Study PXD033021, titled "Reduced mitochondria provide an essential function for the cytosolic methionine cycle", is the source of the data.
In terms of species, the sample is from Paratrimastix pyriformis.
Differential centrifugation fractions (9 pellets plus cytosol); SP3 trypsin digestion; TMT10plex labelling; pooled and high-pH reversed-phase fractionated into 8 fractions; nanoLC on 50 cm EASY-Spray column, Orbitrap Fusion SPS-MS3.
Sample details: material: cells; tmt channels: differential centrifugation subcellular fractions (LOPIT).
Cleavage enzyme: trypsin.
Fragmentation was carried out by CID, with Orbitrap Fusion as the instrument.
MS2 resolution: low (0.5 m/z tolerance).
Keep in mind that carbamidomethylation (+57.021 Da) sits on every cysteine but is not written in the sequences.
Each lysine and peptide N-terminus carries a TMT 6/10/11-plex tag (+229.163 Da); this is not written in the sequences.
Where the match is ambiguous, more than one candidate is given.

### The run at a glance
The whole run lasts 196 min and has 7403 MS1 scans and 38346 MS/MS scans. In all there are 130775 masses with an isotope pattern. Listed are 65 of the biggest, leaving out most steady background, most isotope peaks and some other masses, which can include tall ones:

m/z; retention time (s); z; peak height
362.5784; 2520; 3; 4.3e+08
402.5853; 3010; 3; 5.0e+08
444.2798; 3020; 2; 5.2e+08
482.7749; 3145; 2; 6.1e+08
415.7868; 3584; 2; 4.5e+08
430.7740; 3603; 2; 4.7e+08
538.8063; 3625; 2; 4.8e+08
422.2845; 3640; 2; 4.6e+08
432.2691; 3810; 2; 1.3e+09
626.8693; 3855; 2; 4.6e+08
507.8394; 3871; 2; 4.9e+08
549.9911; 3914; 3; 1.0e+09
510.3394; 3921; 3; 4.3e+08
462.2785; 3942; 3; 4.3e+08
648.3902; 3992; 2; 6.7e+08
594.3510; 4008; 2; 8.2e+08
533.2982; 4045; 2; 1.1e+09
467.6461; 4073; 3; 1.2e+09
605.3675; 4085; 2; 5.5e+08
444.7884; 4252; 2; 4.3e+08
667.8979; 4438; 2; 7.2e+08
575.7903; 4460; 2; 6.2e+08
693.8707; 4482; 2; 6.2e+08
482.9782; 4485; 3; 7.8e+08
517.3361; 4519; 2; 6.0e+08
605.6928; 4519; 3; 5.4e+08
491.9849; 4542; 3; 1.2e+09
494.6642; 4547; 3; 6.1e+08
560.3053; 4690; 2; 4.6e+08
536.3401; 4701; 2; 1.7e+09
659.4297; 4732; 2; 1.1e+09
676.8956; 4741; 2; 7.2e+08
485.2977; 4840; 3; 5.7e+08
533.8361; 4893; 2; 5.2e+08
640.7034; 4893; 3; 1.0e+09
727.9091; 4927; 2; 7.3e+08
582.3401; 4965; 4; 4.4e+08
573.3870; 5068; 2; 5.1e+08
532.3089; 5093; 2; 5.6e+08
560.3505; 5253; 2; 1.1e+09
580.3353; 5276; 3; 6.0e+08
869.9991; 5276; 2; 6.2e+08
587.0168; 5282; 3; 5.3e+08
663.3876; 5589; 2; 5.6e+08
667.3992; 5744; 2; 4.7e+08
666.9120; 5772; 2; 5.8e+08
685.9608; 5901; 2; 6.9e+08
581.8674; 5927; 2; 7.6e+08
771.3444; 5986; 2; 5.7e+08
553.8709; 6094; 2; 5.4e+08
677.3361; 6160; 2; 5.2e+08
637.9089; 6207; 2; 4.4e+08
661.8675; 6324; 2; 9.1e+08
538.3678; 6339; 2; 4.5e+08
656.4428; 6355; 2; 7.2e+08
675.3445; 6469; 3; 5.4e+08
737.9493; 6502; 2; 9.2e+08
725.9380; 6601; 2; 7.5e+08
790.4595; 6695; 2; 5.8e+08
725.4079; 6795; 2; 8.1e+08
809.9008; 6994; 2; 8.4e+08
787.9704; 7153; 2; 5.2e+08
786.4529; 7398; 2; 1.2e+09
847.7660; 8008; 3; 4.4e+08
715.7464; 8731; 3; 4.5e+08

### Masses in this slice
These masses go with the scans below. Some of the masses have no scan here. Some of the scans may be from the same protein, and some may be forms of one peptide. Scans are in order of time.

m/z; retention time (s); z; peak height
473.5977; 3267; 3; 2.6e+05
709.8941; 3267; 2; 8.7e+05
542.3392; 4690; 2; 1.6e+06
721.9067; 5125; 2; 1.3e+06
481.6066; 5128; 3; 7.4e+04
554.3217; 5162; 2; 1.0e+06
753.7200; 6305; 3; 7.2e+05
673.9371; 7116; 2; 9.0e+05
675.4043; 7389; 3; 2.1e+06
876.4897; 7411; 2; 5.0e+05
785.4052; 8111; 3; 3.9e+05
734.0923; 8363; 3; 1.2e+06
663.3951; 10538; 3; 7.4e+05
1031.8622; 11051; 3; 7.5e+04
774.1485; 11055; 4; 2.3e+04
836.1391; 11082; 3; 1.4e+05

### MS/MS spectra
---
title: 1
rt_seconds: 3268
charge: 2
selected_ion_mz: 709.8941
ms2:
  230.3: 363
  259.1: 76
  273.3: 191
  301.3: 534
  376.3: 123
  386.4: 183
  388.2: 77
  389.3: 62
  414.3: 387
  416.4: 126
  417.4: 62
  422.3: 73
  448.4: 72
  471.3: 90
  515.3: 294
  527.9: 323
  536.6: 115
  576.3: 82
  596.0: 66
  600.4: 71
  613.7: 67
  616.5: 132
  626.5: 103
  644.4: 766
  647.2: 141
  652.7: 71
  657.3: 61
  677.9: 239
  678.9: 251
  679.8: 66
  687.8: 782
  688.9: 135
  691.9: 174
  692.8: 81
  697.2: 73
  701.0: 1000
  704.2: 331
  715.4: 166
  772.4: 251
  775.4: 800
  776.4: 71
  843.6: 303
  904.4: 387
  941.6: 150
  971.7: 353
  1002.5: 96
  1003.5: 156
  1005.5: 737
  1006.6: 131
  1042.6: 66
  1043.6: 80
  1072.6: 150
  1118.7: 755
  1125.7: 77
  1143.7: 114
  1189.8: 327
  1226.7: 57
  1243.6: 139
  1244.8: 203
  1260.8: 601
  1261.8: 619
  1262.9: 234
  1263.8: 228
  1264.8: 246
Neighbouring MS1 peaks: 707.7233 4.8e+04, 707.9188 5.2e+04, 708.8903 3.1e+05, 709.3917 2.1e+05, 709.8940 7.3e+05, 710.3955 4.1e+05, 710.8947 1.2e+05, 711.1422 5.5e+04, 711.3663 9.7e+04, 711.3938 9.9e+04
Ion assignments: 448.4 (y4) | 576.3 (y5 +Q) | 647.2 (y6 +A) | 775.4 (y8 +AG) | 388.2 (y8(2+)) | 904.4 (y9 +E) | 1005.5 (y10 +T) | 1118.7 (y11 +L) | 301.3 (b1 +A) | 414.3 (b2 +L) | 515.3 (b3 +T) | 644.4 (b4 +E) | 715.4 (b5 +A) | 772.4 (b6 +G) | 843.6 (b7 +A) | 971.7 (b8 +Q) | 1072.6 (b9 +T) | 1143.7 (b10 +A) | 259.1 (y2-NH3) | 626.5 (b4-H2O) | 1125.7 (b10-H2O) | 1226.7 (b11-H2O) | 273.3 (a1) | 386.4 (a2) | 616.5 (a4) | 701.0 (prec-H2O(2+)) | 776.4 (y8 13C) | 1006.6 (y10 13C)
Match: ALTEAGAQTATR
Probability: 99%
Source protein: DNA double-strand break repair Rad50 ATPase (PAPYR_5885, A0ABQ8UKV2)

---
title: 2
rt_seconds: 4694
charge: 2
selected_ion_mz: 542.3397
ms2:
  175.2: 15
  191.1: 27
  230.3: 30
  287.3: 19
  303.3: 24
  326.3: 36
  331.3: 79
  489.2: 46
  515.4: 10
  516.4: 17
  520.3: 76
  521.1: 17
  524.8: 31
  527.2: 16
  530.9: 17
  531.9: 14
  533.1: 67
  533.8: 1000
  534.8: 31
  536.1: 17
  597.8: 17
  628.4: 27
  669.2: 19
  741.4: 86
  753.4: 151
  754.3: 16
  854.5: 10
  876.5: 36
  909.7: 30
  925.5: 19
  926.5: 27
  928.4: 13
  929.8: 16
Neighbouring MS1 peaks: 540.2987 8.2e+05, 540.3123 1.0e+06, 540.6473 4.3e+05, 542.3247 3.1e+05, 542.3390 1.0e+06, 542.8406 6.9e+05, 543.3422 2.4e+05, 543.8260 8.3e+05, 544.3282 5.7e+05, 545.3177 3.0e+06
Ion assignments: 753.4 (y7) | 331.3 (b1 +T) | 628.4 (b4 +PSL) | 741.4 (b5 +L) | 909.7 (b7 +PA) | 326.3 (y3-NH3) | 303.3 (a1) | 533.8 (prec-H2O(2+)) | 754.3 (y7 13C)
Match: TPSLLPAR
Probability: 65%
Source protein: DNA double-strand break repair Rad50 ATPase (PAPYR_5885, A0ABQ8UKV2), if the peptide is right

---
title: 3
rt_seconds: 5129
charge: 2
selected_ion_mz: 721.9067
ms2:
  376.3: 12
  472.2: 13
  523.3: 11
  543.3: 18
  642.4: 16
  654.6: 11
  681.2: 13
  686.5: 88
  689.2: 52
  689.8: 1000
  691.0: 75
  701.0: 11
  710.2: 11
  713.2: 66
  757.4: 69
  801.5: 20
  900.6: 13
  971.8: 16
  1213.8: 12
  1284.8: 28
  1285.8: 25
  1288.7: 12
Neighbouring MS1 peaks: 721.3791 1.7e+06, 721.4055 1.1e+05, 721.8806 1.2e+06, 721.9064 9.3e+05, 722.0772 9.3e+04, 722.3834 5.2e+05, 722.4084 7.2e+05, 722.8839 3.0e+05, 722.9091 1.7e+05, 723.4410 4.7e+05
Ion assignments: 376.3 (y1 +K) | 523.3 (y2 +F) | 686.5 (y3 +Y) | 543.3 (b3 +NQA) | 642.4 (b4 +V) | 757.4 (b5 +D) | 713.2 (prec-H2O(2+))
Match: NQAVDYFK
Probability: 99%
Source protein: DNA double-strand break repair Rad50 ATPase (PAPYR_5885, A0ABQ8UKV2)

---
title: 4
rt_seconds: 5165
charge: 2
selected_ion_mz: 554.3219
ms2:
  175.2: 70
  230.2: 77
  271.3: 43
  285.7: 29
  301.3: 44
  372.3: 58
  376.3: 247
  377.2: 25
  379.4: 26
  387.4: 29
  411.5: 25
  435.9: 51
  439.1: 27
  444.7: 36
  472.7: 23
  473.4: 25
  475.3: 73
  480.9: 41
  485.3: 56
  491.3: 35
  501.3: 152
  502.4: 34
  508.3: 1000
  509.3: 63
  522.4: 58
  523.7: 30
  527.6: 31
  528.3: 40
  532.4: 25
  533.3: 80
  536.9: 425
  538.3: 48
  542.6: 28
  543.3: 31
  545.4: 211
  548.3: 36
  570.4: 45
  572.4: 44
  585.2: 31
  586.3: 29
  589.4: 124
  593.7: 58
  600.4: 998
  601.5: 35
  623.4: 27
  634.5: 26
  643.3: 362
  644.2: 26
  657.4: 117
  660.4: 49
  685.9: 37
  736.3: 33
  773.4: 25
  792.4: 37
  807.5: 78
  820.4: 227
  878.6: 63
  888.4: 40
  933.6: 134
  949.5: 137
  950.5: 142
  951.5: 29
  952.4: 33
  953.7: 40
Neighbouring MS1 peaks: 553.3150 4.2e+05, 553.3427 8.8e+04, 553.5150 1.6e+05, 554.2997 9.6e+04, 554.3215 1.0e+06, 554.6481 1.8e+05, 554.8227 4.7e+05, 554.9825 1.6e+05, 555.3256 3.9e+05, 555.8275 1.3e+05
Ion assignments: 175.2 (y1 +R) | 508.3 (y4 +GYL) | 623.4 (y5 +D) | 807.5 (y7 +AL) | 301.3 (b1 +A) | 372.3 (b2 +A) | 485.3 (b3 +L) | 600.4 (b4 +D) | 657.4 (b5 +G) | 820.4 (b6 +Y) | 933.6 (b7 +L) | 491.3 (y4-NH3) | 572.4 (a4) | 545.4 (prec-H2O(2+)) | 509.3 (y4 13C) | 601.5 (b4 13C)
Match: AALDGYLR
Probability: 99%
Source protein: DNA double-strand break repair Rad50 ATPase (PAPYR_5885, A0ABQ8UKV2)

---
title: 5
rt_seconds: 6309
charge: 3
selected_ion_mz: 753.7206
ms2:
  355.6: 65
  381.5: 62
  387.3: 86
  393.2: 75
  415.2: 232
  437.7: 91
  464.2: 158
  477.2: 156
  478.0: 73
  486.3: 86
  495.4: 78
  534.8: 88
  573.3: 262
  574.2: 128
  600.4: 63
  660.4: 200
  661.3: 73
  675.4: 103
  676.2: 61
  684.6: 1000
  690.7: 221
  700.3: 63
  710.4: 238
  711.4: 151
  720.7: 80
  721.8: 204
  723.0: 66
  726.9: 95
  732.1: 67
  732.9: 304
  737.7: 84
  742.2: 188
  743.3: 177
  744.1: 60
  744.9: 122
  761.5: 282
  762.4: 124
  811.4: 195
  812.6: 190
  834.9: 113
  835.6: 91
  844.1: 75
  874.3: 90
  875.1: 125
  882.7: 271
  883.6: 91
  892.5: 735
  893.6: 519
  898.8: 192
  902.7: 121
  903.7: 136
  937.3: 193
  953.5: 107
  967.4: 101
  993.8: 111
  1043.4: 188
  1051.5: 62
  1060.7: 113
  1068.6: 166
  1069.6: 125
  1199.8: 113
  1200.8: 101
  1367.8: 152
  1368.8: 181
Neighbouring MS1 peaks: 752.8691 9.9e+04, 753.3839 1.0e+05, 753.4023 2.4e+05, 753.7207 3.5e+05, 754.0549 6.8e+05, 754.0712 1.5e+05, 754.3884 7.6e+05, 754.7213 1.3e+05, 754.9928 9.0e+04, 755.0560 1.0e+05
Ion assignments: 387.3 (y3 +LVR) | 573.3 (y5 +GE) | 710.4 (y6 +H) | 355.6 (y6(2+)) | 811.4 (y7 +T) | 953.5 (y9 +AA) | 477.2 (y9(2+)) | 1068.6 (y10 +D) | 534.8 (y10(2+)) | 600.4 (y11(2+) +M) | 1367.8 (y13 +PA) | 684.6 (y13(2+)) | 898.8 (y17(2+)) | 393.2 (b1 +Y) | 464.2 (b2 +A) | 660.4 (b4 +PV) | 761.5 (b5 +T) | 892.5 (b6 +M) | 495.4 (b7(2+) +P) | 1060.7 (b8 +A) | 844.1 (b14(2+)) | 937.3 (b16(2+) +GE) | 993.8 (b17(2+) +L) | 1051.5 (y10-NH3) | 834.9 (b14-H2O(2+)) | 574.2 (y5 13C) | 661.3 (b4 13C) | 762.4 (b5 13C) | 893.6 (b6 13C) | 1069.6 (y10 13C)
Match: YAPVTMPAMDAATHGELVR
Probability: 99%
Source protein: DNA double-strand break repair Rad50 ATPase (PAPYR_5885, A0ABQ8UKV2)

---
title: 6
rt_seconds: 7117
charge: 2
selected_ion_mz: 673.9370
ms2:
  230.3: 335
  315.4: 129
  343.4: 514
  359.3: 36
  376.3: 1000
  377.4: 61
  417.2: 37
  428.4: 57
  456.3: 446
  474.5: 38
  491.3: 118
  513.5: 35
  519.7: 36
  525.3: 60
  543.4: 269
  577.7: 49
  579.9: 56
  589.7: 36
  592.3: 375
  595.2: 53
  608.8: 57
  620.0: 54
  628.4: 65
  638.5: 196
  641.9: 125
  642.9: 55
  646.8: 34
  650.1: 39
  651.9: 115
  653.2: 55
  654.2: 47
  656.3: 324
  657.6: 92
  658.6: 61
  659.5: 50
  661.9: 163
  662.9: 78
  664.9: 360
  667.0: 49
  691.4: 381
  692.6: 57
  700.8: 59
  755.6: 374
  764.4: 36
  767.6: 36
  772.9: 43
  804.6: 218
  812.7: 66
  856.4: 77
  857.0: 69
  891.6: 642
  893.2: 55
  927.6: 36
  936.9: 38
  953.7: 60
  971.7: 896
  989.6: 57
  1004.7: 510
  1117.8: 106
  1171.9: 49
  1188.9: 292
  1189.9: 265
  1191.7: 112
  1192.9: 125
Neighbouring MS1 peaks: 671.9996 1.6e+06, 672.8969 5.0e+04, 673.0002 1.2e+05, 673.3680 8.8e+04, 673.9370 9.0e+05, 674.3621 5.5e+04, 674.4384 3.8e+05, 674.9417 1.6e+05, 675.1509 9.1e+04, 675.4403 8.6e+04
Ion assignments: 376.3 (y1 +K) | 491.3 (y2 +D) | 592.3 (y3 +T) | 691.4 (y4 +V) | 804.6 (y5 +L) | 891.6 (y6 +S) | 1004.7 (y7 +I) | 343.4 (b1 +L) | 456.3 (b2 +I) | 543.4 (b3 +S) | 656.3 (b4 +L) | 755.6 (b5 +V) | 971.7 (b7 +TD) | 359.3 (y1-NH3) | 474.5 (y2-NH3) | 525.3 (b3-H2O) | 638.5 (b4-H2O) | 953.7 (b7-H2O) | 315.4 (a1) | 428.4 (a2) | 664.9 (prec-H2O(2+)) | 377.4 (y1 13C)
Match: LISLVTDK
Probability: 99%
Source protein: DNA double-strand break repair Rad50 ATPase (PAPYR_5885, A0ABQ8UKV2)

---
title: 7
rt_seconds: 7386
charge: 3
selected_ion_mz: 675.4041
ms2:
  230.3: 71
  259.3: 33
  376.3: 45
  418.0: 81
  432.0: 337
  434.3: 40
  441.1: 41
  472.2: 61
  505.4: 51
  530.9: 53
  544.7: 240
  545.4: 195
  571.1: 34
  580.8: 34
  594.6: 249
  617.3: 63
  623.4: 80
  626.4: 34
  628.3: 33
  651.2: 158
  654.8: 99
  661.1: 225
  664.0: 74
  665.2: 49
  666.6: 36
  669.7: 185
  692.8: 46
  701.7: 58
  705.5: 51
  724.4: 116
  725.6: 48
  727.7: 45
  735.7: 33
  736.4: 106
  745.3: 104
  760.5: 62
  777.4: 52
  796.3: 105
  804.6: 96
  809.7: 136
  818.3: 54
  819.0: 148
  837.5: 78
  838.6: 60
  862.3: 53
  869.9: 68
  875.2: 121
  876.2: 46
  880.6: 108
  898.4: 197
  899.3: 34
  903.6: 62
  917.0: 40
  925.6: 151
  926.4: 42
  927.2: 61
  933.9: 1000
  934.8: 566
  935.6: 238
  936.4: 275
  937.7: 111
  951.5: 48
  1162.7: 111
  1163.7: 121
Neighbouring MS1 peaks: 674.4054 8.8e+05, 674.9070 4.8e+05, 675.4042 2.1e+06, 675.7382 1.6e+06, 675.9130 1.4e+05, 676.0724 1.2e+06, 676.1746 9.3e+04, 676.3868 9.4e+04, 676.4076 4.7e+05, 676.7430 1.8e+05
Ion assignments: 623.4 (y5) | 724.4 (y6 +T) | 837.5 (y7 +I) | 936.4 (y8 +V) | 1162.7 (y10 +PE) | 760.5 (y11(2+) +K) | 796.3 (y12(2+) +A) | 434.3 (b2 +GF) | 505.4 (b3 +A) | 432.0 (b4(2+) +K) | 544.7 (b6(2+) +PE) | 594.6 (b7(2+) +V) | 651.2 (b8(2+) +I) | 701.7 (b9(2+) +T) | 745.3 (b10(2+) +S) | 875.2 (b12(2+) +FL) | 925.6 (b13(2+) +T) | 809.7 (b11-H2O(2+)) | 669.7 (prec-H2O(3+)) | 725.6 (y6 13C)
Match: GFAKPEVITSFLTR
Probability: 99%
Source protein: DNA double-strand break repair Rad50 ATPase (PAPYR_5885, A0ABQ8UKV2)

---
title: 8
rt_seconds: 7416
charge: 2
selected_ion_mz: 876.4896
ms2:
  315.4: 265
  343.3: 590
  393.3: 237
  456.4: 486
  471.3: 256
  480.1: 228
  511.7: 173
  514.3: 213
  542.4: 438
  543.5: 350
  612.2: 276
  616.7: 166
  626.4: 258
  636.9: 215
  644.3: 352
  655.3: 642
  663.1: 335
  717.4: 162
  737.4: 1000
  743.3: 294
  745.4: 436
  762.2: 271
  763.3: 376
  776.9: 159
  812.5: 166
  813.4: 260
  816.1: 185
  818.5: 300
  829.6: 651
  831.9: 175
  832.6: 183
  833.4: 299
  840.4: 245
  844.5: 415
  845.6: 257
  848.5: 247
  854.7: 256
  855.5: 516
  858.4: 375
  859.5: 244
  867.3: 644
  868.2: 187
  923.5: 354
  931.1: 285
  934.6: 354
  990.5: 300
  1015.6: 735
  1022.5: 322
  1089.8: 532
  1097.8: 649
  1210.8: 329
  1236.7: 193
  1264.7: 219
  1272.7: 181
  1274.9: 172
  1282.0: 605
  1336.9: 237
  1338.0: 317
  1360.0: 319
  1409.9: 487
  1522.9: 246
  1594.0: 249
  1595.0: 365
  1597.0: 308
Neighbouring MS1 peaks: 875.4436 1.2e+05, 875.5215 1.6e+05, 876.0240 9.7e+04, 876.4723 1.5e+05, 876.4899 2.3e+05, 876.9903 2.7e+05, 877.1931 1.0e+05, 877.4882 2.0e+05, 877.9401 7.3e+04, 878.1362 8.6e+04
Ion assignments: 833.4 (y9) | 934.6 (y10 +T) | 1097.8 (y11 +Y) | 1210.8 (y12 +L) | 1282.0 (y13 +A) | 1409.9 (y14 +Q) | 343.3 (b1 +L) | 471.3 (b2 +Q) | 542.4 (b3 +A) | 818.5 (b5 +LY) | 990.5 (b7 +TA) | 1089.8 (b8 +V) | 1274.9 (b11 +GGA) | 1264.7 (y13-NH3) | 315.4 (a1) | 514.3 (a3) | 867.3 (prec-H2O(2+))
Match: LQALYTAVGGATMAR
Probability: 99%
Source protein: DNA double-strand break repair Rad50 ATPase (PAPYR_5885, A0ABQ8UKV2)

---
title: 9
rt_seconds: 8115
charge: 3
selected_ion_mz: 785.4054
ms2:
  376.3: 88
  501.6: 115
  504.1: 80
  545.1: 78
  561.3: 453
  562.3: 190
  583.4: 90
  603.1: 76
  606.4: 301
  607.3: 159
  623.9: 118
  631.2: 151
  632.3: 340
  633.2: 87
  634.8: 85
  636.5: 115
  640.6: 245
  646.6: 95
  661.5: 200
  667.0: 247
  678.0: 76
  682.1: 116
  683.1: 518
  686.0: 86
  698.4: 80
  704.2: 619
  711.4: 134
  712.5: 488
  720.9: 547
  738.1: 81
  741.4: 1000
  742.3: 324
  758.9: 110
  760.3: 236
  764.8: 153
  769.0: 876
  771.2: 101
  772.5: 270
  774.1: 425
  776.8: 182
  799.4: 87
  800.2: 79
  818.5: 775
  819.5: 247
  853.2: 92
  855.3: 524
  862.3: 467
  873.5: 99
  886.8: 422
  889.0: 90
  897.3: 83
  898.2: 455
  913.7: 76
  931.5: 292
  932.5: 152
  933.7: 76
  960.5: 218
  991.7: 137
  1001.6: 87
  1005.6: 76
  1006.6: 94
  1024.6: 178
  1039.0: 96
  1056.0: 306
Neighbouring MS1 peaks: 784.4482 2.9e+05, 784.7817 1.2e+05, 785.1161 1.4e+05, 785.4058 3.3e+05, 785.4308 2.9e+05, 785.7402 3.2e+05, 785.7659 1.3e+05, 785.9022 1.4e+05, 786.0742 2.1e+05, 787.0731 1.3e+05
Ion assignments: 561.3 (y5) | 632.3 (y6 +A) | 818.5 (y7 +W) | 931.5 (y8 +I) | 741.4 (y13(2+)) | 606.4 (b4) | 873.5 (b7 +PGL) | 1001.6 (b8 +Q) | 631.2 (b11(2+) +SN[Deamidated]G) | 712.5 (b12(2+) +Y) | 769.0 (b13(2+) +I) | 862.3 (b14(2+) +W) | 562.3 (y5 13C) | 607.3 (b4 13C) | 633.2 (y6 13C) | 819.5 (y7 13C) | 932.5 (y8 13C)
Match: AASFPGLQSN[Deamidated]GYIWAPSTTR
Probability: 80%
Source protein: DNA double-strand break repair Rad50 ATPase (PAPYR_5885, A0ABQ8UKV2), if the peptide is right

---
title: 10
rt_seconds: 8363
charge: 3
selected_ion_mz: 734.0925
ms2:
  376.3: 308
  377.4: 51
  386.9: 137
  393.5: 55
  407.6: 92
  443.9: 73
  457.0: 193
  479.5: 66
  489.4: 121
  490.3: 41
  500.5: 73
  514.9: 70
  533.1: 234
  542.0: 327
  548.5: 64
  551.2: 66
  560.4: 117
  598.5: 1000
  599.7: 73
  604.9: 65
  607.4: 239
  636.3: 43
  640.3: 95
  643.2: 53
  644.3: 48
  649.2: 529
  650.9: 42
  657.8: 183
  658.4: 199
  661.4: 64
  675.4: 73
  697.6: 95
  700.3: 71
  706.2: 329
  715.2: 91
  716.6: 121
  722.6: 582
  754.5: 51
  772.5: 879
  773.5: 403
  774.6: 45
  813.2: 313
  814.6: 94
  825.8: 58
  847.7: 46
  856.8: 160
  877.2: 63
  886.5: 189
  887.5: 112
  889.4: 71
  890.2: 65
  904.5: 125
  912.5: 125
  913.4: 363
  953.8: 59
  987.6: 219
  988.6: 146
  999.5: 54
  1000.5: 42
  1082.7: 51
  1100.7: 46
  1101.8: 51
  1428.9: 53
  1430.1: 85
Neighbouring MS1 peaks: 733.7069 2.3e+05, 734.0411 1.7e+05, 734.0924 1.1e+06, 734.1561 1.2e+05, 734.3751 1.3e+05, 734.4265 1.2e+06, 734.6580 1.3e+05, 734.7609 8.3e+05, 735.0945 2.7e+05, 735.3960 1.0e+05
Ion assignments: 376.3 (y1 +K) | 489.4 (y2 +L) | 560.4 (y3 +A) | 675.4 (y4 +D) | 772.5 (y5 +P) | 386.9 (y5(2+)) | 886.5 (y6 +N) | 443.9 (y6(2+)) | 987.6 (y7 +T) | 643.2 (b4) | 700.3 (b5 +G) | 912.5 (b7 +IV) | 457.0 (b7(2+)) | 999.5 (b8 +S) | 500.5 (b8(2+)) | 607.4 (b10(2+) +TL) | 657.8 (b11(2+) +T) | 1428.9 (b12 +N) | 715.2 (b12(2+)) | 856.8 (b15(2+) +PDA) | 913.4 (b16(2+) +L) | 598.5 (b10-H2O(2+)) | 706.2 (b12-H2O(2+)) | 542.0 (b9-H2O(2+) or y8-H2O(2+)) | 904.5 (b16-H2O(2+) or b16-NH3(2+)) | 377.4 (y1 13C) | 490.3 (y2 13C) | 773.5 (y5 13C) | 887.5 (y6 13C) | 988.6 (y7 13C) | 1000.5 (b8 13C)
Match: DQVAGIVSTLTNPDALK
Probability: 99%
Source protein: DNA double-strand break repair Rad50 ATPase (PAPYR_5885, A0ABQ8UKV2)

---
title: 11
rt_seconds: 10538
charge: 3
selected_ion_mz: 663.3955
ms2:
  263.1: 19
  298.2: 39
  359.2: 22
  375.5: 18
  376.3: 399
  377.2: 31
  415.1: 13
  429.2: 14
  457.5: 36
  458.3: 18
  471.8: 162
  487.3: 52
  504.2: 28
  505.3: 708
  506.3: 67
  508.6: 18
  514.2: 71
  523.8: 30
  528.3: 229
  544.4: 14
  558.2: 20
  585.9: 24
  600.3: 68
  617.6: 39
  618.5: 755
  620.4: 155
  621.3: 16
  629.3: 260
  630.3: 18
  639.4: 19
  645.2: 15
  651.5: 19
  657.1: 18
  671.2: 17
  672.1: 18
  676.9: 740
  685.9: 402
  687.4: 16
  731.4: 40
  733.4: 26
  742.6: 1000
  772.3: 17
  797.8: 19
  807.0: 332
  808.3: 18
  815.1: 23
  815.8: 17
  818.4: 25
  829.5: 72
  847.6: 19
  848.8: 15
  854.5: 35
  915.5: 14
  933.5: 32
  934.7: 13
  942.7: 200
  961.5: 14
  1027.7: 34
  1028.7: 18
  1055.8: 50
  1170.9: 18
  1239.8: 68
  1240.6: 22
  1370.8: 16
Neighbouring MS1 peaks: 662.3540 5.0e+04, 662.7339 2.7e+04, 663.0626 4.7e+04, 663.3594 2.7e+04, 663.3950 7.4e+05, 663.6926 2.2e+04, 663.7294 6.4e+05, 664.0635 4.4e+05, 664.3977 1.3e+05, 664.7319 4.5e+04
Ion assignments: 376.3 (y1 +K) | 505.3 (y2 +E) | 618.5 (y3 +L) | 731.4 (y4 +L) | 818.4 (y5 +S) | 933.5 (y6 +D) | 523.8 (y7(2+) +I) | 457.5 (b2 +VQ) | 829.5 (b6) | 942.7 (b7 +L) | 471.8 (b7(2+)) | 1055.8 (b8 +I) | 528.3 (b8(2+)) | 585.9 (b9(2+) +D) | 629.3 (b10(2+) +S) | 685.9 (b11(2+) +L) | 742.6 (b12(2+) +L) | 807.0 (b13(2+) +E) | 359.2 (y1-NH3) | 487.3 (y2-H2O) | 1239.8 (b10-H2O) | 620.4 (b10-H2O(2+)) | 676.9 (b11-H2O(2+)) | 377.2 (y1 13C) | 506.3 (y2 13C) | 934.7 (y6 13C)
Match: VQSLDGLIDSLLEK
Probability: 99%
Source protein: DNA double-strand break repair Rad50 ATPase (PAPYR_5885, A0ABQ8UKV2)

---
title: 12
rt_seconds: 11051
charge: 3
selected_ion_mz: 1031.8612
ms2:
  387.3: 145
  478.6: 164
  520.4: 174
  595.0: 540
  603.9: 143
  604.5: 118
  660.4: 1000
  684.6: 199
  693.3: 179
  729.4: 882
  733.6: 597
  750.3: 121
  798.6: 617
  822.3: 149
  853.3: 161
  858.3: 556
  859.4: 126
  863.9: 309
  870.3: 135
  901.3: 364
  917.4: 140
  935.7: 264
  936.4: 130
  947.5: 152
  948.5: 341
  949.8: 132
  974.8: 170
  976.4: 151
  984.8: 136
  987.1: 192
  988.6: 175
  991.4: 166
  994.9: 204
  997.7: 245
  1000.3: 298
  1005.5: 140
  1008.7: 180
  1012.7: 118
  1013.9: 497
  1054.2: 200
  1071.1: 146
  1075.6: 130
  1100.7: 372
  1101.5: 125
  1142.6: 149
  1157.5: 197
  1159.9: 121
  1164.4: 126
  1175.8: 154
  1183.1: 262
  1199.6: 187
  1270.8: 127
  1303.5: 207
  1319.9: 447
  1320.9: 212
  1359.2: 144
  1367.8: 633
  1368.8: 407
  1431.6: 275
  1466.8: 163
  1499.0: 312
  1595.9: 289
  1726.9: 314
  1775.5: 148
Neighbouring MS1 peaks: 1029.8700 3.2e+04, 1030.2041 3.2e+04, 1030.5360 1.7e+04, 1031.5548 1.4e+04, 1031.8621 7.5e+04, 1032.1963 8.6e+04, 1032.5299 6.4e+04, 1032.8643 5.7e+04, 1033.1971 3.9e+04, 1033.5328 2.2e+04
Ion assignments: 729.4 (y7) | 858.3 (y8 +E) | 1100.7 (y10 +LE) | 1199.6 (y11 +V) | 1270.8 (y12 +A) | 1367.8 (y13 +P) | 684.6 (y13(2+)) | 1499.0 (y14 +M) | 750.3 (y14(2+)) | 974.8 (b8) | 1075.6 (b9 +T) | 1319.9 (b11 +ML) | 660.4 (b11(2+)) | 1466.8 (b12 +F) | 1595.9 (b13 +E) | 798.6 (b13(2+)) | 1726.9 (b14 +M) | 863.9 (b14(2+)) | 997.7 (b17(2+) +PAV) | 1054.2 (b18(2+) +L) | 1183.1 (b20(2+) +EE) | 1431.6 (b25(2+)) | 935.7 (y17-H2O(2+)) | 988.6 (b17-H2O(2+)) | 859.4 (y8 13C) | 1320.9 (b11 13C) | 1368.8 (y13 13C)
Match: LSADSATVTMLFEMPAVLEEPESAIGR
Probability: 90%
Source protein: DNA double-strand break repair Rad50 ATPase (PAPYR_5885, A0ABQ8UKV2)

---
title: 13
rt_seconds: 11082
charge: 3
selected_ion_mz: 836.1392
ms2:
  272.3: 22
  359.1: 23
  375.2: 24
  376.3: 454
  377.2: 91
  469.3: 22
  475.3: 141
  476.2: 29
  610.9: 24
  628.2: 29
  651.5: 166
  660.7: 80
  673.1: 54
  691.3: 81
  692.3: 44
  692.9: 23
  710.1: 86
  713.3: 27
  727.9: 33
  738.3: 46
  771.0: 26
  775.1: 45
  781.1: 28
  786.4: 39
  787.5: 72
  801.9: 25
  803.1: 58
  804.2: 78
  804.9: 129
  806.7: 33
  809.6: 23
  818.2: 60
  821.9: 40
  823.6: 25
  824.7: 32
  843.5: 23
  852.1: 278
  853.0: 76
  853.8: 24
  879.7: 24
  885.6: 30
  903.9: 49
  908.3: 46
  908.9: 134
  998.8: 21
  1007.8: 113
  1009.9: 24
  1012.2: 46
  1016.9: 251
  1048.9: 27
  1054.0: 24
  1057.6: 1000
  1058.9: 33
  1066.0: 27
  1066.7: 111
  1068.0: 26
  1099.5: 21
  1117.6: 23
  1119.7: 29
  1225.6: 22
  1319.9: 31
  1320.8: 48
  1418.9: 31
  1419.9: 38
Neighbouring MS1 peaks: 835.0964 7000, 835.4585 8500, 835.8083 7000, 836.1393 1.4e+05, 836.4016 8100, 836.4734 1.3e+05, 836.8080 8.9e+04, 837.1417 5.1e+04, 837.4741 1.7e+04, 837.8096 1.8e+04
Ion assignments: 376.3 (y1 +K) | 475.3 (y2 +V) | 691.3 (y4 +DT) | 1119.7 (b8) | 610.9 (b9(2+) +T) | 1418.9 (b11 +VV) | 710.1 (b11(2+)) | 852.1 (b14(2+) +GQV) | 908.9 (b15(2+) +L) | 1016.9 (b17(2+) +DT) | 1066.0 (b18(2+) +V) | 786.4 (y5-H2O) | 787.5 (y5-NH3) | 885.6 (y6-H2O) | 651.5 (b10-H2O(2+)) | 1007.8 (b17-H2O(2+)) | 1057.6 (b18-H2O(2+)) | 377.2 (y1 13C) | 476.2 (y2 13C) | 692.3 (y4 13C)
Match: IWDMSSGLTVVGQVLDTVK
Probability: 99%
Source protein: DNA double-strand break repair Rad50 ATPase (PAPYR_5885, A0ABQ8UKV2)

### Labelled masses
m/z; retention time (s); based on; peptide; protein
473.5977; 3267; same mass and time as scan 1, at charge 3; ALTEAGAQTATR; DNA double-strand break repair Rad50 ATPase (A0ABQ8UKV2)
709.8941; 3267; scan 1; ALTEAGAQTATR; DNA double-strand break repair Rad50 ATPase (A0ABQ8UKV2)
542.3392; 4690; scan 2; TPSLLPAR (uncertain); DNA double-strand break repair Rad50 ATPase (A0ABQ8UKV2), if the peptide is right
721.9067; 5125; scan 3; NQAVDYFK; DNA double-strand break repair Rad50 ATPase (A0ABQ8UKV2)
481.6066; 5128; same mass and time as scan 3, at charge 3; NQAVDYFK; DNA double-strand break repair Rad50 ATPase (A0ABQ8UKV2)
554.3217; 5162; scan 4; AALDGYLR; DNA double-strand break repair Rad50 ATPase (A0ABQ8UKV2)
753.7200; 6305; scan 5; YAPVTMPAMDAATHGELVR; DNA double-strand break repair Rad50 ATPase (A0ABQ8UKV2)
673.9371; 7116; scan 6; LISLVTDK; DNA double-strand break repair Rad50 ATPase (A0ABQ8UKV2)
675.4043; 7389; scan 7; GFAKPEVITSFLTR; DNA double-strand break repair Rad50 ATPase (A0ABQ8UKV2)
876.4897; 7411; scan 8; LQALYTAVGGATMAR; DNA double-strand break repair Rad50 ATPase (A0ABQ8UKV2)
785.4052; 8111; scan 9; AASFPGLQSN[Deamidated]GYIWAPSTTR (uncertain); DNA double-strand break repair Rad50 ATPase (A0ABQ8UKV2), if the peptide is right
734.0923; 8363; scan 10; DQVAGIVSTLTNPDALK; DNA double-strand break repair Rad50 ATPase (A0ABQ8UKV2)
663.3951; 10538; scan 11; VQSLDGLIDSLLEK; DNA double-strand break repair Rad50 ATPase (A0ABQ8UKV2)
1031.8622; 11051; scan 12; LSADSATVTMLFEMPAVLEEPESAIGR; DNA double-strand break repair Rad50 ATPase (A0ABQ8UKV2)
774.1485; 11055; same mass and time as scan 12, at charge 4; LSADSATVTMLFEMPAVLEEPESAIGR; DNA double-strand break repair Rad50 ATPase (A0ABQ8UKV2)
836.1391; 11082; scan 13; IWDMSSGLTVVGQVLDTVK; DNA double-strand break repair Rad50 ATPase (A0ABQ8UKV2)

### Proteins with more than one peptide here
- Scans 1, 3, 4, 5, 6, 7, 8, 10, 11, 12 and 13: 11 peptides of DNA double-strand break repair Rad50 ATPase (PAPYR_5885, A0ABQ8UKV2). These scans cover residues 2081-2099, 2264-2277, 2659-2672, 3499-3510, 4037-4044, 5163-5170, 5283-5297, 5938-5954, 6325-6332, 9048-9074 and 10383-10401 of its 12595 residues. Scans 2 and 9 may belong here too.